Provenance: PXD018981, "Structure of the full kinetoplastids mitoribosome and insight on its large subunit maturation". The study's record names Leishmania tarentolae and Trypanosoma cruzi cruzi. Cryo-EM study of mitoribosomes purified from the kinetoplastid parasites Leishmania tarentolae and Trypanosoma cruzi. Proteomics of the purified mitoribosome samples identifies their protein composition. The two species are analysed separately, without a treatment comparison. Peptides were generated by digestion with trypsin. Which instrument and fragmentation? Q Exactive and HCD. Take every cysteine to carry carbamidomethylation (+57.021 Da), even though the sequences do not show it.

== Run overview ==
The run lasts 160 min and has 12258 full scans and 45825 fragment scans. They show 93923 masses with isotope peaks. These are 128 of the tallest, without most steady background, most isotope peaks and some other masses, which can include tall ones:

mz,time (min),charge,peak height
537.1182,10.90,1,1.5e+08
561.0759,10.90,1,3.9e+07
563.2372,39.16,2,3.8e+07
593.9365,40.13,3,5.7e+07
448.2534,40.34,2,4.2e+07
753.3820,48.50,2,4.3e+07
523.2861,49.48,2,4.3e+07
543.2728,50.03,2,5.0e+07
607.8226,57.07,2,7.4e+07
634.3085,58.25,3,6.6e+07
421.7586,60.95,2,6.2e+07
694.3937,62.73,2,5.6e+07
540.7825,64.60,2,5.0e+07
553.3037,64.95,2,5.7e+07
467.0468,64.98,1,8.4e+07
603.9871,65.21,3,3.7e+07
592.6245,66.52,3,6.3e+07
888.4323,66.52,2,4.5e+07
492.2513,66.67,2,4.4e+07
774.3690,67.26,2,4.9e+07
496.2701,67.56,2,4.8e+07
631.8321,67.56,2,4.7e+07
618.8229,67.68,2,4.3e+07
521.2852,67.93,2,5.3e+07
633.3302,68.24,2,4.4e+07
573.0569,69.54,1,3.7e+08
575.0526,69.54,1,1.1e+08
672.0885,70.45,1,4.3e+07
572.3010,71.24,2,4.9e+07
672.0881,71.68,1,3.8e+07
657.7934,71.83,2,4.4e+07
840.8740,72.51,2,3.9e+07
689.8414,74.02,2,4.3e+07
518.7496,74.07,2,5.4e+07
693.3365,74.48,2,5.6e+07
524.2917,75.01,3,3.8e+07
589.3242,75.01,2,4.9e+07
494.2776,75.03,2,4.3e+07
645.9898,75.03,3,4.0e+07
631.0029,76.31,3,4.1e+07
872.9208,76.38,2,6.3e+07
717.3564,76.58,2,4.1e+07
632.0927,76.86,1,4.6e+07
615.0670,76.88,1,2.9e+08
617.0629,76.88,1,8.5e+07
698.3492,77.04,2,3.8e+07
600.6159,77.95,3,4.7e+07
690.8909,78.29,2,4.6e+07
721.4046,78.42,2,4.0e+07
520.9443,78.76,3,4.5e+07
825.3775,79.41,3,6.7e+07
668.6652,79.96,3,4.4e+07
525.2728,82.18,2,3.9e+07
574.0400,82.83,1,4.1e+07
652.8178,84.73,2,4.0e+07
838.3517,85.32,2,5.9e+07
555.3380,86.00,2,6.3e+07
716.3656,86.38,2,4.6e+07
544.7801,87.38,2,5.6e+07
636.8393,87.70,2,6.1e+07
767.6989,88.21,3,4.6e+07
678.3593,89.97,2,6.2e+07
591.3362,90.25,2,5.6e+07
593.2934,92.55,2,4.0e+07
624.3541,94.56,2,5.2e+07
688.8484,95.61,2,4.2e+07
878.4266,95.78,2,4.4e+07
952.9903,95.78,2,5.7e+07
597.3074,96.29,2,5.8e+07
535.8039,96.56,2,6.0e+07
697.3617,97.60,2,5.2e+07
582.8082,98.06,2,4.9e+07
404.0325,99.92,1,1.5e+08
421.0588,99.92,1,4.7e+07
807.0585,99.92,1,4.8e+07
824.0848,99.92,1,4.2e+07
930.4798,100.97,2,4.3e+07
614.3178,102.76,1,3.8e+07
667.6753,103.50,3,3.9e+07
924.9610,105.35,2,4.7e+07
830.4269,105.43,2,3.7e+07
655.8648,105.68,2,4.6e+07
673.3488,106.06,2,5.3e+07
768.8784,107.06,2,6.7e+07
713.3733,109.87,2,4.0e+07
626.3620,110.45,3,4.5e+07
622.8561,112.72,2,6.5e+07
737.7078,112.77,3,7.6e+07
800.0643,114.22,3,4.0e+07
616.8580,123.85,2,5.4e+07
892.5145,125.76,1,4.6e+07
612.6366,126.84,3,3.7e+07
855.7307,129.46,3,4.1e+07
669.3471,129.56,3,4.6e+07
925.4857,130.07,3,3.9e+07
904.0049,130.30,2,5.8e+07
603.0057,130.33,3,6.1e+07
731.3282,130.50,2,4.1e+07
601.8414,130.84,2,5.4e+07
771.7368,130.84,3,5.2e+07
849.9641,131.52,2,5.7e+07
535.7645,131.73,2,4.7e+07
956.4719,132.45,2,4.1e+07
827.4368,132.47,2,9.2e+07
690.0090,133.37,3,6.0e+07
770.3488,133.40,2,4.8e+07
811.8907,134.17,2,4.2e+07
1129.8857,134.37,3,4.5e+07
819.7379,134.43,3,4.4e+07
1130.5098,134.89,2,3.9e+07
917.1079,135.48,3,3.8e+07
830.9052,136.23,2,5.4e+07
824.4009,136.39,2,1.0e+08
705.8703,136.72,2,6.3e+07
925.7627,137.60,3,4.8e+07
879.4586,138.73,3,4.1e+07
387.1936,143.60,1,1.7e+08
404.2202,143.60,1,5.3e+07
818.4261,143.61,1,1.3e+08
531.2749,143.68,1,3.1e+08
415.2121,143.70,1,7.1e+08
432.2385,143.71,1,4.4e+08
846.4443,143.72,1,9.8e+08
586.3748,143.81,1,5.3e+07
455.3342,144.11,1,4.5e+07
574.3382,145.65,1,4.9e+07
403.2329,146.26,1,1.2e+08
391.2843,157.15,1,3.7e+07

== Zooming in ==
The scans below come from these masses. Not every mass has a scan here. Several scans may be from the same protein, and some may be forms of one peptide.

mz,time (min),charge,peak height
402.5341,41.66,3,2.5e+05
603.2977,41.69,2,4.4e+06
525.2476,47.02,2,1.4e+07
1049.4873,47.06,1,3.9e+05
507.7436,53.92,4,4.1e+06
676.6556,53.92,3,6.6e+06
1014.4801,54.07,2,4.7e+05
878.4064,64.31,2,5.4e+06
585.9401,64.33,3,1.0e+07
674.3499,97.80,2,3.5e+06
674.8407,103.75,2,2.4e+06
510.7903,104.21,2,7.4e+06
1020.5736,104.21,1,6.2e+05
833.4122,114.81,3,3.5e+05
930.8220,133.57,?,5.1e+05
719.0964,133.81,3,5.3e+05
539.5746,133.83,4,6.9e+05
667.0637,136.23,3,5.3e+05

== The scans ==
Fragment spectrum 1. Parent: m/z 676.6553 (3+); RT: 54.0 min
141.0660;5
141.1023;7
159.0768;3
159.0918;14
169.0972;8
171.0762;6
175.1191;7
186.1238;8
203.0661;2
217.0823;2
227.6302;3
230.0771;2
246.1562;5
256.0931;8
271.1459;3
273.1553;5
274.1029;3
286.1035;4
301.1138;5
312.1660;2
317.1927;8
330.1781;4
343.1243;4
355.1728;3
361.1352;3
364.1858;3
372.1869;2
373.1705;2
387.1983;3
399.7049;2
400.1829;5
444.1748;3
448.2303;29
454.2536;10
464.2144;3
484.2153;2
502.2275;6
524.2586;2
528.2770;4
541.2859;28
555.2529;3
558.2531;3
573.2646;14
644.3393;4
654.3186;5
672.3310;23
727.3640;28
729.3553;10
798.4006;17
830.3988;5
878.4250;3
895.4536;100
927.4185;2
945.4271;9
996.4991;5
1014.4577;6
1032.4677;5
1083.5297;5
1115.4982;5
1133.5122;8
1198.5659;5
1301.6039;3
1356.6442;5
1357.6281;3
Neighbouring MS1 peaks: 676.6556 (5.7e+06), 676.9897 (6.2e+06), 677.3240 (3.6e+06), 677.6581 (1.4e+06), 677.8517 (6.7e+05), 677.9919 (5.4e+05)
Peptide matches: {"SGKGGDAVGTDSTPAWSHAAR": 0.99}
Fragment ions:
mz,ion
141.0660,internal GT-H2O
141.1023,internal PA-CO
159.0768,internal GT
159.0918,imm(W)
169.0972,internal PA
175.1191,y1
186.1238,internal GK
203.0661,internal DS
217.0823,internal TD
227.6302,y4++
230.0771,internal GGD
246.1562,y2
256.0931,internal GTD-H2O
271.1459,y5++
273.1553,b3
274.1029,internal GTD
301.1138,internal GGDA
312.1660,b4-H2O
317.1927,y3
330.1781,b4
361.1352,internal GTDS
364.1858,y6++
373.1705,internal VGTD
387.1983,b5
399.7049,y7++
448.2303,y8++
454.2536,y4
464.2144,b11-H2O++
484.2153,b6-H2O
502.2275,b6
524.2586,y5-NH3
541.2859,y5
555.2529,b7-H2O
558.2531,b13-H2O++
573.2646,b7
644.3393,a8
654.3186,b8-H2O
672.3310,b8
727.3640,y6
729.3553,b9
798.4006,y7
830.3988,b10
878.4250,y8-NH3
895.4536,y8
927.4185,b20++
945.4271,b11
996.4991,y9
1014.4577,b12-H2O
1032.4677,b12
1083.5297,y10
1115.4982,b13-H2O
1133.5122,b13
1198.5659,y11
1301.6039,b15
1356.6442,y13

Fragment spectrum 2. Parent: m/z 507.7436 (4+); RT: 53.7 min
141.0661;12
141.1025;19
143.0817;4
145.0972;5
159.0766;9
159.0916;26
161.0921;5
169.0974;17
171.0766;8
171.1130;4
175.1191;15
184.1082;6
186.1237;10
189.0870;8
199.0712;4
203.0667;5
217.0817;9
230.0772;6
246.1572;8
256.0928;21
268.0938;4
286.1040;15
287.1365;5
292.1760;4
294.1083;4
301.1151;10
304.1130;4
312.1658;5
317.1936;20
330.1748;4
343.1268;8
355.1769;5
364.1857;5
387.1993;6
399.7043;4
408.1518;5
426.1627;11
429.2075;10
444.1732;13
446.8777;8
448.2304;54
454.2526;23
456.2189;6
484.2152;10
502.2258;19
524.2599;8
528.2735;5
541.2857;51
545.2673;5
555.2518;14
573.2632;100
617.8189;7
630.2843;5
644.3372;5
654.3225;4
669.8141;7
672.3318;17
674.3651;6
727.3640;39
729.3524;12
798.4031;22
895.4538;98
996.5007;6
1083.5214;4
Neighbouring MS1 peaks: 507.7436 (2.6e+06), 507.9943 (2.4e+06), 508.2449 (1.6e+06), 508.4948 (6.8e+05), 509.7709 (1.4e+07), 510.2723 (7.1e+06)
The same neutral mass as scan 1, at another charge and at about the same time. Shared peaks include scan 1's y5, y6, y6++, y7, y7++, y8, y8++ and y9.
Peptide matches: {"SGKGGDAVGTDSTPAWSHAAR": 0.99}
Fragment ions:
mz,ion
141.0661,internal GT-H2O
141.1025,internal PA-CO
143.0817,internal AA
159.0766,internal GT
159.0916,imm(W)
161.0921,internal ST-CO
169.0974,internal PA
171.0766,internal ST-H2O
171.1130,internal AV
175.1191,y1
186.1237,internal GK
189.0870,internal ST
199.0712,internal TD-H2O
203.0667,internal DS
217.0817,internal TD
230.0772,internal GGD
246.1572,y2
286.1040,internal TDS-H2O
287.1365,b7++
301.1151,internal GGDA
304.1130,internal TDS
312.1658,b4-H2O
317.1936,y3
330.1748,b4
355.1769,y6-H2O++
364.1857,y6++
387.1993,b5
399.7043,y7++
448.2304,y8++
454.2526,y4
484.2152,b6-H2O
502.2258,b6
524.2599,y5-NH3
541.2857,y5
545.2673,a7
555.2518,b7-H2O
573.2632,b7
644.3372,a8
654.3225,b8-H2O
669.8141,y13-H2O++
672.3318,b8
727.3640,y6
729.3524,b9
798.4031,y7
895.4538,y8
996.5007,y9

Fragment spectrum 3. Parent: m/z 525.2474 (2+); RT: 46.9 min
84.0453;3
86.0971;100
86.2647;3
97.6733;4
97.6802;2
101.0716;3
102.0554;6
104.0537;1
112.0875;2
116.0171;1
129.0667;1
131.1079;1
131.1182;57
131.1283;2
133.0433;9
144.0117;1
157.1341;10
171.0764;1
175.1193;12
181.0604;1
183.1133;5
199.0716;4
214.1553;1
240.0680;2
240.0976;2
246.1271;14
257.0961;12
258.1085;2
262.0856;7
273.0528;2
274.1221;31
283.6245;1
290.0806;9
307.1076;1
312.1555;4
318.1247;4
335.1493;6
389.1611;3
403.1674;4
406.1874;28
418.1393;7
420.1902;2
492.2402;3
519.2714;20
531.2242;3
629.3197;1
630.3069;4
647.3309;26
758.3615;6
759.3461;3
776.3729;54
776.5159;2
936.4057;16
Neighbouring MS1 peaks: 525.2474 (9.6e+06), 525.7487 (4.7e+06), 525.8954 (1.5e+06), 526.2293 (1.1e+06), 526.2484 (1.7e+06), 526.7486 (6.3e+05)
Peptide matches: {"LCEQIACR": 0.99}
Fragment ions:
mz,ion
84.0453,imm(E-H2O)
86.0971,imm(L/I)
101.0716,imm(Q)
102.0554,imm(E)
112.0875,imm(R-NH3)
133.0433,imm(C(cam))
175.1193,y1
240.0976,internal EQ-H2O
246.1271,a2
258.1085,internal EQ
262.0856,internal CE-CO
274.1221,b2
290.0806,internal CE
318.1247,y2-NH3
335.1493,y2
389.1611,y3-NH3
403.1674,b3
406.1874,y3
418.1393,internal CEQ
519.2714,y4
531.2242,b4
630.3069,y5-NH3
647.3309,y5
758.3615,y6-H2O
759.3461,y6-NH3
776.3729,y6
936.4057,y7

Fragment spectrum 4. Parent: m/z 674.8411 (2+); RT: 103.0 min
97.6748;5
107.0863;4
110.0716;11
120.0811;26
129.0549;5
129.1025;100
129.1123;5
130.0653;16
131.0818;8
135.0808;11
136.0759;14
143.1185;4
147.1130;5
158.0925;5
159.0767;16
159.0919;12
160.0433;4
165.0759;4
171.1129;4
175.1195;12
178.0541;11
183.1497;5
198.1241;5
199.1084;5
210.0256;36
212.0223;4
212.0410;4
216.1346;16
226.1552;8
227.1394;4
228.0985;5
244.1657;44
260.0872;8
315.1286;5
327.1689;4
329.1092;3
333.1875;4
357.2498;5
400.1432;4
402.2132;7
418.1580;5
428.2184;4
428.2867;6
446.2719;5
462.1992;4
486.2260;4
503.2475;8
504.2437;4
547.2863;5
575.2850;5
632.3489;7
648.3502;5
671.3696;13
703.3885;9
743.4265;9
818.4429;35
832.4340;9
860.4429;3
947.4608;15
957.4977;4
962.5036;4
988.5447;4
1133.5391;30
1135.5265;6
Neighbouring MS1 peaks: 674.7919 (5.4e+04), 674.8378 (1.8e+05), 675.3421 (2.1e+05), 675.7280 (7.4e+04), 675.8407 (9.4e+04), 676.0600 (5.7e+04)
Peptide matches: {"ASSN[+0.9840]GIFGADALPK": 0.99}
Fragment ions:
mz,ion
120.0811,imm(F)
129.1025,y1-H2O
131.0818,a2
147.1130,y1
159.0767,b2
226.1552,y2-H2O
227.1394,y2-NH3
228.0985,b3-H2O
244.1657,y2
260.0872,internal SN[+0.9840]G
315.1286,internal GADA
357.2498,y3
400.1432,b5-H2O
418.1580,b5
428.2867,y4
671.3696,y7
818.4429,y8
988.5447,y10

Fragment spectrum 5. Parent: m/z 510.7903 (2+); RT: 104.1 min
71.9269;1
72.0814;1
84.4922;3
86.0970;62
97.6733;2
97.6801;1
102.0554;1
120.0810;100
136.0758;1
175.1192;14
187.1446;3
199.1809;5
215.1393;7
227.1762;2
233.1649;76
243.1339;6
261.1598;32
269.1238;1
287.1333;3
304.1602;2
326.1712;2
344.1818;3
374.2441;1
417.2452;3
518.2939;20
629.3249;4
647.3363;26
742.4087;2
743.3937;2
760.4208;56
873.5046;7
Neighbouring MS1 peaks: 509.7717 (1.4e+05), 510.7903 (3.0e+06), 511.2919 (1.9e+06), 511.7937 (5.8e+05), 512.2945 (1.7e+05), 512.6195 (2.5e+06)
Peptide matches: {"FLLETIER": 0.99}
Fragment ions:
mz,ion
86.0970,imm(L/I)
102.0554,imm(E)
120.0810,imm(F)
175.1192,y1
187.1446,internal TI-CO
199.1809,internal LL-CO
215.1393,internal TI
227.1762,internal LL
233.1649,a2
243.1339,internal LE
261.1598,b2
287.1333,y2-NH3
304.1602,y2
326.1712,internal LET-H2O
344.1818,internal LET
374.2441,b3
417.2452,y3
518.2939,y4
629.3249,y5-H2O
647.3363,y5
742.4087,y6-H2O
743.3937,y6-NH3
760.4208,y6
873.5046,y7

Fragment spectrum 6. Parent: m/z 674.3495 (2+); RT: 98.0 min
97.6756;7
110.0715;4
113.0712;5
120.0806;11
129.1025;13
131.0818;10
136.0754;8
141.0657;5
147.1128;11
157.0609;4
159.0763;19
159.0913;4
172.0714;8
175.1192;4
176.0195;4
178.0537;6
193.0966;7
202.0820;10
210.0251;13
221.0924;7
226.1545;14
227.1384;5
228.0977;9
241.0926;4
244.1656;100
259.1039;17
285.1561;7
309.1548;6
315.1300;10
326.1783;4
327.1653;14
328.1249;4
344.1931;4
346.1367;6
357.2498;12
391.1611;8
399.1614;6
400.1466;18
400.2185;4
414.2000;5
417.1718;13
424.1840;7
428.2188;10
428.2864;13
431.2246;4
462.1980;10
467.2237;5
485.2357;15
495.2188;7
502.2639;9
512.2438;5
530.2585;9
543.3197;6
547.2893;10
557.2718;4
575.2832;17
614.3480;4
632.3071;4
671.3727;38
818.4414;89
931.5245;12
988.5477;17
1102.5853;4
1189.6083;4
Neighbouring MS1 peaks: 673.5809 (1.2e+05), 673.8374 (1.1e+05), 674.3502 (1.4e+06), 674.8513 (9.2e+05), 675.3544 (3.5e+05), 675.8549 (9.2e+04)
Compared with scan 4, this peptide measures about 0.98 Da lighter. The peaks in common include scan 4's b2, y1, y2, y3, y4, y7, y8 and y10. Moved by the same mass: that scan's b5 to 417.1718.
Peptide matches: {"ASSNGIFGADALPK": 0.99}
Fragment ions:
mz,ion
120.0806,imm(F)
129.1025,y1-H2O
131.0818,a2
141.0657,b2-H2O
147.1128,y1
159.0763,b2
172.0714,internal NG
202.0820,internal SN
226.1545,y2-H2O
227.1384,y2-NH3
228.0977,b3-H2O
241.0926,internal SNG-H2O
244.1656,y2
259.1039,internal SNG
285.1561,internal NGI
315.1300,internal GADA
346.1367,internal SSNG
357.2498,y3
391.1611,internal FGAD
399.1614,b5-H2O
400.1466,b5-NH3
417.1718,b5
428.2864,y4
502.2639,a6
512.2438,b6-H2O
530.2585,b6
614.3480,y6
671.3727,y7
818.4414,y8
931.5245,y9
988.5477,y10
1102.5853,y11

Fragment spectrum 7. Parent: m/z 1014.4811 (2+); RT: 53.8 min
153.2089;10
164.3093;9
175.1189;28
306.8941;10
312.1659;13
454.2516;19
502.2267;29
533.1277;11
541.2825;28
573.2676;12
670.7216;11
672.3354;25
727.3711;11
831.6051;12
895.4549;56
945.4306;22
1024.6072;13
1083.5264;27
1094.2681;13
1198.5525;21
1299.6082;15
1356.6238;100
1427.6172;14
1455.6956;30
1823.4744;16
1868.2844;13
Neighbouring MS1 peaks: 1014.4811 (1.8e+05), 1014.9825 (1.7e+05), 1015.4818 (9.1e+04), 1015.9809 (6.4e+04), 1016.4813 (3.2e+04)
The same neutral mass as scan 2, at another charge and at about the same time. Recurring here: scan 2's b6, b7, b8, y1, y4, y5, y6 and y8.
Peptide matches: {"SGKGGDAVGTDSTPAWSHAAR": 0.99}
Fragment ions:
mz,ion
175.1189,y1
312.1659,b4-H2O
454.2516,y4
502.2267,b6
541.2825,y5
573.2676,b7
672.3354,b8
727.3711,y6
895.4549,y8
945.4306,b11
1083.5264,y10
1198.5525,y11
1299.6082,y12
1356.6238,y13
1455.6956,y14

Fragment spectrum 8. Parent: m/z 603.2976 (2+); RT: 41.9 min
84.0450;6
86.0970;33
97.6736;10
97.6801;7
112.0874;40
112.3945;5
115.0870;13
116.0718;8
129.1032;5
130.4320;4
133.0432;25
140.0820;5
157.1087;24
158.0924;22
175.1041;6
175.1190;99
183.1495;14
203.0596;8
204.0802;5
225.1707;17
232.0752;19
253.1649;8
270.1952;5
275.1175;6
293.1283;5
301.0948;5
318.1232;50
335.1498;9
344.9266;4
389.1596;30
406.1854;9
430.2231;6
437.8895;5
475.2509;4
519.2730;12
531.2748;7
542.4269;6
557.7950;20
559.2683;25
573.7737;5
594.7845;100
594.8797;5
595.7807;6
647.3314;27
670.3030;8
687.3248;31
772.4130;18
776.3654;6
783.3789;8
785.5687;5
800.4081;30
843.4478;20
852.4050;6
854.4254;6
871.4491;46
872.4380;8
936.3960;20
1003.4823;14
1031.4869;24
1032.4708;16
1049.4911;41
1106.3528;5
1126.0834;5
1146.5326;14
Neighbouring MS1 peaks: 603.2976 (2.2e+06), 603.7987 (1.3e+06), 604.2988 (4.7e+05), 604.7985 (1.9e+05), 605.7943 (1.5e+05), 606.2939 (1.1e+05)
Relative to scan 3, the neutral mass is about 156.10 Da heavier. The peaks in common include scan 3's y1, y2, y3, y4, y5, y6 and y7. Moved by the same mass: that scan's b2 to 430.2231 (b3 here), b3 to 559.2683 (b4 here), b4 to 687.3248 (b5 here).
Peptide matches: {"RLCEQIACR": 0.99}
Fragment ions:
mz,ion
84.0450,imm(E-H2O)
86.0970,imm(L/I)
112.0874,imm(R-NH3)
133.0432,imm(C(cam))
157.1087,y1-H2O
158.0924,y1-NH3
175.1190,y1
204.0802,internal AC-CO
232.0752,internal AC
253.1649,b2-NH3
270.1952,b2
318.1232,y2-NH3
335.1498,y2
389.1596,y3-NH3
406.1854,y3
430.2231,b3
519.2730,y4
531.2748,a4
559.2683,b4
594.7845,prec-NH3++
647.3314,y5
670.3030,b5-NH3
687.3248,b5
772.4130,a6
776.3654,y6
783.3789,b6-NH3
800.4081,b6
843.4478,a7
854.4254,b7-NH3
871.4491,b7
936.3960,y7
1003.4823,a8
1031.4869,b8
1032.4708,y8-NH3
1049.4911,y8

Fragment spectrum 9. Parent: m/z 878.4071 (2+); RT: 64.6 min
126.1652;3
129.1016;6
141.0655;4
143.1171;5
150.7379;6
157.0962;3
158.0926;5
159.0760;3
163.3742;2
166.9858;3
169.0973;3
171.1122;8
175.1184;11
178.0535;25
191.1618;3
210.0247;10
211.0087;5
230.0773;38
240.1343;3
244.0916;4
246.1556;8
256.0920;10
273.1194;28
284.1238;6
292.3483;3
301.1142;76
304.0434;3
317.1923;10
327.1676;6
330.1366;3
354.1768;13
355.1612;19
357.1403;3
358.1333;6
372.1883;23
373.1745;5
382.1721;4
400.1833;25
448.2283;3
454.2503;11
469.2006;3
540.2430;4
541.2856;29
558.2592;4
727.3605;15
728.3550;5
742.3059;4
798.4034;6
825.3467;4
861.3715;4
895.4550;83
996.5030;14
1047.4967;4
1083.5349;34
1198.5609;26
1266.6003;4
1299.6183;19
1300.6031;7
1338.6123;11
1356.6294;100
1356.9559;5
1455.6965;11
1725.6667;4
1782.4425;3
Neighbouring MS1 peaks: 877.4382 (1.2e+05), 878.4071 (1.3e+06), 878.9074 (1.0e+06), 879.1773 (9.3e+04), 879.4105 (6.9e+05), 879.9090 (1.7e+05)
Compared with scan 1, the neutral mass is about 272.14 Da lighter. Shared peaks include scan 1's y5, y6, y7, y8, y9, y10, y11 and y13. Shifted by that mass: that scan's b6 to 230.0773 (b3 here), b7 to 301.1142 (b4 here), b8 to 400.1833 (b5 here), b10 to 558.2592 (b7 here), b13 to 861.3715 (b10 here).
Peptide matches: {"GGDAVGTDSTPAWSHAAR": 0.99}
Fragment ions:
mz,ion
129.1016,internal VG-CO
141.0655,internal GT-H2O
143.1171,internal AV-CO
157.0962,internal VG
158.0926,y1-NH3
159.0760,internal GT
169.0973,internal PA
171.1122,internal AV
175.1184,y1
230.0773,b3
244.0916,internal GDA
246.1556,y2
273.1194,a4
301.1142,b4
317.1923,y3
372.1883,a5
373.1745,internal VGTD
382.1721,b5-H2O
400.1833,b5
454.2503,y4
540.2430,b7-H2O
541.2856,y5
558.2592,b7
727.3605,y6
728.3550,y14++
742.3059,b9-H2O
798.4034,y7
861.3715,b10
895.4550,y8
996.5030,y9
1083.5349,y10
1198.5609,y11
1299.6183,y12
1338.6123,y13-H2O
1356.6294,y13
1455.6965,y14

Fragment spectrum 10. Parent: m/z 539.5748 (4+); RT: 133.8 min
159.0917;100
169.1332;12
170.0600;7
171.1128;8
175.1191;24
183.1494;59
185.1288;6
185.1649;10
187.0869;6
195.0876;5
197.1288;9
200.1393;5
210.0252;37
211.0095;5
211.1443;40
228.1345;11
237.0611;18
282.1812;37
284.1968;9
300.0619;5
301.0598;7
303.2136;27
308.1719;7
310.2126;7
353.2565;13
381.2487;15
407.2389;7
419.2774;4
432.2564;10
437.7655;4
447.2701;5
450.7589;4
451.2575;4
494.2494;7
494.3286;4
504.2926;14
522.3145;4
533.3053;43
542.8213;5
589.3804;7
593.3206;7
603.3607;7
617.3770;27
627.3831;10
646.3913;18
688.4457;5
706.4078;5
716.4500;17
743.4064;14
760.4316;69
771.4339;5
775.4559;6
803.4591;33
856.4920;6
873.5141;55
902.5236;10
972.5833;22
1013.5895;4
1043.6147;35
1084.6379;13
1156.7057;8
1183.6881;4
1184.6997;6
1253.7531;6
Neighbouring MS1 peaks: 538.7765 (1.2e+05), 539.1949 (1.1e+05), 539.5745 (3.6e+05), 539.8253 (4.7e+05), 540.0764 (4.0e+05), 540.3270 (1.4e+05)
Peptide matches: {"VPLVHGLWPLAVINITEKR": 0.99}
Fragment ions:
mz,ion
159.0917,imm(W)
169.1332,a2
171.1128,internal GL
175.1191,y1
183.1494,internal PL-CO
185.1288,internal LA
195.0876,internal HG
197.1288,b2
200.1393,internal IN-CO
211.1443,internal PL
228.1345,internal IN
282.1812,internal PLA
284.1968,internal LAV
303.2136,y2
308.1719,internal HGL
310.2126,b3
381.2487,internal PLAV
407.2389,internal LVHG
432.2564,y3
447.2701,internal PLVH
494.2494,internal HGLW
504.2926,internal PLVHG
522.3145,y9++
533.3053,y4
603.3607,b6
617.3770,internal PLVHGL
627.3831,y11++
646.3913,y5
688.4457,a7
716.4500,b7
743.4064,y6-NH3
760.4316,y6
856.4920,y7-NH3
873.5141,y7
902.5236,b8
972.5833,y8
1043.6147,y9
1156.7057,y10
1183.6881,b11
1184.6997,b11 iso1
1253.7531,y11

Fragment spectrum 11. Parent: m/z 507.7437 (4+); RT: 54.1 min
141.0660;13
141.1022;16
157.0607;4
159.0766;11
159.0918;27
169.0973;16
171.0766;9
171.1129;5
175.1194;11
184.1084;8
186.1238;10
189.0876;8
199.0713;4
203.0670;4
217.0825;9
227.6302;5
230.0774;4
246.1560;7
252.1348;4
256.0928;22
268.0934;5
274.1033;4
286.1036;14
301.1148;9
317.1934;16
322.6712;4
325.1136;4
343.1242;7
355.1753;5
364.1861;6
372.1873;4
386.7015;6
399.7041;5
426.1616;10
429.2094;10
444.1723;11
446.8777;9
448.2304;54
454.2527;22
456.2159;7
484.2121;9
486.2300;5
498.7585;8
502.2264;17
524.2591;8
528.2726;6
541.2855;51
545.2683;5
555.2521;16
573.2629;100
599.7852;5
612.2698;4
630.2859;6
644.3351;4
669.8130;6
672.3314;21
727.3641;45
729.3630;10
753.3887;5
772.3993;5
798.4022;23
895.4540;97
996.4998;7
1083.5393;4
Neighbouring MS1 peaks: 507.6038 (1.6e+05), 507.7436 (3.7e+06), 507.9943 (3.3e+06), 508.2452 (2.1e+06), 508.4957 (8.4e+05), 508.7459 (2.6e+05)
The same precursor as scan 2 and at about the same time. Recurring here: scan 2's y5, y6, y6++, y7, y7++, y8, y8++ and y9.
Peptide matches: {"SGKGGDAVGTDSTPAWSHAAR": 0.99}
Fragment ions:
mz,ion
141.0660,internal GT-H2O
141.1022,internal PA-CO
159.0766,internal GT
159.0918,imm(W)
169.0973,internal PA
171.0766,internal ST-H2O
171.1129,internal AV
175.1194,y1
186.1238,internal GK
189.0876,internal ST
199.0713,internal TD-H2O
203.0670,internal DS
217.0825,internal TD
227.6302,y4++
230.0774,internal GGD
246.1560,y2
256.0928,internal GTD-H2O
274.1033,internal GTD
301.1148,internal GGDA
317.1934,y3
355.1753,internal PAW
364.1861,y6++
399.7041,y7++
448.2304,y8++
454.2527,y4
484.2121,b6-H2O
498.7585,y9++
502.2264,b6
524.2591,y5-NH3
541.2855,y5
545.2683,a7
555.2521,b7-H2O
573.2629,b7
599.7852,y11++
644.3351,a8
669.8130,y13-H2O++
672.3314,b8
727.3641,y6
798.4022,y7
895.4540,y8
996.4998,y9
1083.5393,y10

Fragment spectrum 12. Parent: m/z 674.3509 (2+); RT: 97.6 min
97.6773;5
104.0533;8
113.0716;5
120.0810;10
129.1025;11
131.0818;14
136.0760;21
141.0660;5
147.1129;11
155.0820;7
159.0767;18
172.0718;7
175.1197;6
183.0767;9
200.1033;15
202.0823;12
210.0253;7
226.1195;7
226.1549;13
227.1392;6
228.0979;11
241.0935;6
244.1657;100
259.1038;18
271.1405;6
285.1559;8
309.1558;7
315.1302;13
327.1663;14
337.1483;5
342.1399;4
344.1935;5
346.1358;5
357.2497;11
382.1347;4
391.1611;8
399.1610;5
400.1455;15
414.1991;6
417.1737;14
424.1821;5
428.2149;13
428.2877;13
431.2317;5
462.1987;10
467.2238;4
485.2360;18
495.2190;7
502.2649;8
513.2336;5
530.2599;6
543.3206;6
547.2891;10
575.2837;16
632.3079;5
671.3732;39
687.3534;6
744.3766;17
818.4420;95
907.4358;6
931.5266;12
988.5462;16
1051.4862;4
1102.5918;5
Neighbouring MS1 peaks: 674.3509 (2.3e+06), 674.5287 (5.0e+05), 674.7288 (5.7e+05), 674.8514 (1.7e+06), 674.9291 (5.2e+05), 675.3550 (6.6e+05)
Same precursor as scan 6 and at about the same time. The peaks in common include scan 6's y2, y3, y4, y7, y8, y9, y10 and y11.
Peptide matches: {"ASSNGIFGADALPK": 0.99}
Fragment ions:
mz,ion
120.0810,imm(F)
129.1025,y1-H2O
131.0818,a2
141.0660,b2-H2O
147.1129,y1
159.0767,b2
172.0718,internal NG
202.0823,internal SN
226.1549,y2-H2O
227.1392,y2-NH3
228.0979,b3-H2O
241.0935,internal SNG-H2O
244.1657,y2
259.1038,internal SNG
285.1559,internal NGI
315.1302,internal GADA
342.1399,b4-H2O
346.1358,internal SSNG
357.2497,y3
391.1611,internal FGAD
399.1610,b5-H2O
400.1455,b5-NH3
417.1737,b5
428.2877,y4
502.2649,a6
513.2336,b6-NH3
530.2599,b6
543.3206,y5
671.3732,y7
818.4420,y8
931.5266,y9
988.5462,y10
1102.5918,y11

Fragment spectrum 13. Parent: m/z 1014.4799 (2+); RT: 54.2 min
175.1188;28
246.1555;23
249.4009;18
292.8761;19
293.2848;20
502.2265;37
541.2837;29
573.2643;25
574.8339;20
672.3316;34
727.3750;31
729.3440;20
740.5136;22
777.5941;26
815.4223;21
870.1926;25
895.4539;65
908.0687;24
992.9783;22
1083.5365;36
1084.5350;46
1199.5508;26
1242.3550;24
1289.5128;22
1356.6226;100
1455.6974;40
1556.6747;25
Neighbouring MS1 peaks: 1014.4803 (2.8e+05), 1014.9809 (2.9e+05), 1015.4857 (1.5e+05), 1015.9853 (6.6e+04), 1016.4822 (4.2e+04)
The same neutral mass as scan 2, in a different charge state and at about the same time. Shared peaks include that scan's b6, b7, b8, b9, y1, y2, y5 and y8.
Peptide matches: {"SGKGGDAVGTDSTPAWSHAAR": 0.99}
Fragment ions:
mz,ion
175.1188,y1
246.1555,y2
502.2265,b6
541.2837,y5
573.2643,b7
672.3316,b8
729.3440,b9
895.4539,y8
1083.5365,y10
1084.5350,y10 iso1
1356.6226,y13
1455.6974,y14

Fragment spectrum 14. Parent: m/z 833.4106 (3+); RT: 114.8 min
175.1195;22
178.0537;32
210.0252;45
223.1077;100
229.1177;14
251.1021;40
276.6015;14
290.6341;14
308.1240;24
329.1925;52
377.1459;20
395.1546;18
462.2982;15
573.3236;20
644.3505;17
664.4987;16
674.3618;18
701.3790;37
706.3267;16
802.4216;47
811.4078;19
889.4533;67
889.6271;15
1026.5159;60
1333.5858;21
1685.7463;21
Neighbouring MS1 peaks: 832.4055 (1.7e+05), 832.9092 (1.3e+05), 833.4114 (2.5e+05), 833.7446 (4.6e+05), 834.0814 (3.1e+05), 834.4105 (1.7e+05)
Peptide matches: {"SYGSVSAFKDSVMLHSTGAMIPGR": 0.90}
Fragment ions:
mz,ion
175.1195,y1
223.1077,a2
251.1021,b2
308.1240,b3
329.1925,y3
377.1459,b4-H2O
395.1546,b4
573.3236,y5
644.3505,y6
701.3790,y7
802.4216,y8
889.4533,y9
1026.5159,y10

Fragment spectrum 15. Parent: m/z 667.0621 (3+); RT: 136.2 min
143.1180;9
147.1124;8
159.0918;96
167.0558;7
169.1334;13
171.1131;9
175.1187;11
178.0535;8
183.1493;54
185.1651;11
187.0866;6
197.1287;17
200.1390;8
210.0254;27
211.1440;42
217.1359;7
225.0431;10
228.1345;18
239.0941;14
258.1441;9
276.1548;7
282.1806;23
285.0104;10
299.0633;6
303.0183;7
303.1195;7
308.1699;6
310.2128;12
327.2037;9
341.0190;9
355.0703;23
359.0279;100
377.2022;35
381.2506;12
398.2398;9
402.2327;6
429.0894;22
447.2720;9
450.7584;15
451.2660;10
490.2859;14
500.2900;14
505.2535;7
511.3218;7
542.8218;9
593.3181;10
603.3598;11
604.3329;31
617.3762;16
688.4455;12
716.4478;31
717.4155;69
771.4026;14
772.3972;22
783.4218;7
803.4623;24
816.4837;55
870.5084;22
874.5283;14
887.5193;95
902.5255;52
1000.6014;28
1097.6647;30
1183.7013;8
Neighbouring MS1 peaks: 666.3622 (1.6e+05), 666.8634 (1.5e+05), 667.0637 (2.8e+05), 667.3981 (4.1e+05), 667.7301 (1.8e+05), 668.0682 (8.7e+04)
Against scan 10, the neutral mass is about 156.11 Da lighter. Shared peaks include that scan's b2, b3, b6, b7, b8 and b11. Moved by the same mass: that scan's y2 to 147.1124 (y1 here), y3 to 276.1548 (y2 here), y4 to 377.2022 (y3 here), y5 to 490.2859 (y4 here), y6 to 604.3329 (y5 here).
Peptide matches: {"VPLVHGLWPLAVINITEK": 0.99}
Fragment ions:
mz,ion
143.1180,internal GL-CO
147.1124,y1
159.0918,imm(W)
169.1334,a2
171.1131,internal GL
183.1493,internal PL-CO
197.1287,b2
200.1390,internal IN-CO
211.1440,internal PL
228.1345,internal IN
258.1441,y2-H2O
276.1548,y2
282.1806,internal PLA
308.1699,internal HGL
310.2128,b3
327.2037,internal VIN
377.2022,y3
381.2506,internal PLAV
398.2398,internal AVIN
447.2720,internal PLVH
490.2859,y4
500.2900,b9++
603.3598,b6
604.3329,y5
617.3762,internal PLVHGL
716.4478,b7
717.4155,y6
816.4837,y7
870.5084,y8-NH3
874.5283,a8
887.5193,y8
902.5255,b8
1000.6014,y9
1097.6647,y10
1183.7013,b11

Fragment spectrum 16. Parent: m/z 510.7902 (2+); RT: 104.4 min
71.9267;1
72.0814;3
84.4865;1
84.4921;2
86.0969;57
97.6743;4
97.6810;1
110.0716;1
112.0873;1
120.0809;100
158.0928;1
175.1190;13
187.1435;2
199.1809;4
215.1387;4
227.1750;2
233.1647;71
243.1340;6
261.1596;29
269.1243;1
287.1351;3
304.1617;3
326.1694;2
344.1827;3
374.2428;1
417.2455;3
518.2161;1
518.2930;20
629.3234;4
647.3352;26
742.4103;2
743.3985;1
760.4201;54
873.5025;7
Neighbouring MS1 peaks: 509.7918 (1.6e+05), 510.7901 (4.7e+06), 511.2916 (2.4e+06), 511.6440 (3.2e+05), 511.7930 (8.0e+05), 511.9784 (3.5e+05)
Same precursor as scan 5 and at about the same time. Shared peaks include that scan's b3, y1, y2, y3, y4, y5, y6 and y7.
Peptide matches: {"FLLETIER": 0.99}
Fragment ions:
mz,ion
86.0969,imm(L/I)
112.0873,imm(R-NH3)
120.0809,imm(F)
158.0928,y1-NH3
175.1190,y1
187.1435,internal TI-CO
199.1809,internal LL-CO
215.1387,internal TI
227.1750,internal LL
233.1647,a2
243.1340,internal LE
261.1596,b2
287.1351,y2-NH3
304.1617,y2
326.1694,internal LET-H2O
344.1827,internal LET
374.2428,b3
417.2455,y3
518.2930,y4
629.3234,y5-H2O
647.3352,y5
742.4103,y6-H2O
743.3985,y6-NH3
760.4201,y6
873.5025,y7

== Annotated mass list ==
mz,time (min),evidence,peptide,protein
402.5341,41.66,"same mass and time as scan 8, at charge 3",RLCEQIACR,Uncharacterized protein (A0A640KRK2)
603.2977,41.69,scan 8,RLCEQIACR,Uncharacterized protein (A0A640KRK2)
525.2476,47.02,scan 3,LCEQIACR,Uncharacterized protein (A0A640KRK2)
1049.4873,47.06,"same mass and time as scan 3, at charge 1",LCEQIACR,Uncharacterized protein (A0A640KRK2)
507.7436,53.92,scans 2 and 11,SGKGGDAVGTDSTPAWSHAAR,Uncharacterized protein (A0A640KRK2)
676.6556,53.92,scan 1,SGKGGDAVGTDSTPAWSHAAR,Uncharacterized protein (A0A640KRK2)
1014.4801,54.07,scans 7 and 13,SGKGGDAVGTDSTPAWSHAAR,Uncharacterized protein (A0A640KRK2)
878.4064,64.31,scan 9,GGDAVGTDSTPAWSHAAR,Uncharacterized protein (A0A640KRK2)
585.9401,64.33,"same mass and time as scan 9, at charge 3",GGDAVGTDSTPAWSHAAR,Uncharacterized protein (A0A640KRK2)
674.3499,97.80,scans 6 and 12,ASSNGIFGADALPK,Uncharacterized protein (A0A640KRK2)
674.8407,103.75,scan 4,ASSN[+0.9840]GIFGADALPK,Uncharacterized protein (A0A640KRK2)
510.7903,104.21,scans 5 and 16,FLLETIER,Uncharacterized protein (A0A640KRK2)
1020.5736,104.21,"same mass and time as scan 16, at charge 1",FLLETIER,Uncharacterized protein (A0A640KRK2)
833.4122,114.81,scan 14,SYGSVSAFKDSVMLHSTGAMIPGR,Uncharacterized protein (A0A640KRK2)
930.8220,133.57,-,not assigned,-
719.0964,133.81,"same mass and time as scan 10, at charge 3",VPLVHGLWPLAVINITEKR,Uncharacterized protein (A0A640KRK2)
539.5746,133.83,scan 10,VPLVHGLWPLAVINITEKR,Uncharacterized protein (A0A640KRK2)
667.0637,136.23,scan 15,VPLVHGLWPLAVINITEK,Uncharacterized protein (A0A640KRK2)

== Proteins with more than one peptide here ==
- Scans 1, 2, 3, 4, 5, 6, 7, 8, 9, 10, 11, 12, 13, 14, 15 and 16: 9 peptides of Uncharacterized protein (LtaPh_3408100, A0A640KRK2). These scans cover residues 122-167 and 194-241 of its 495 residues.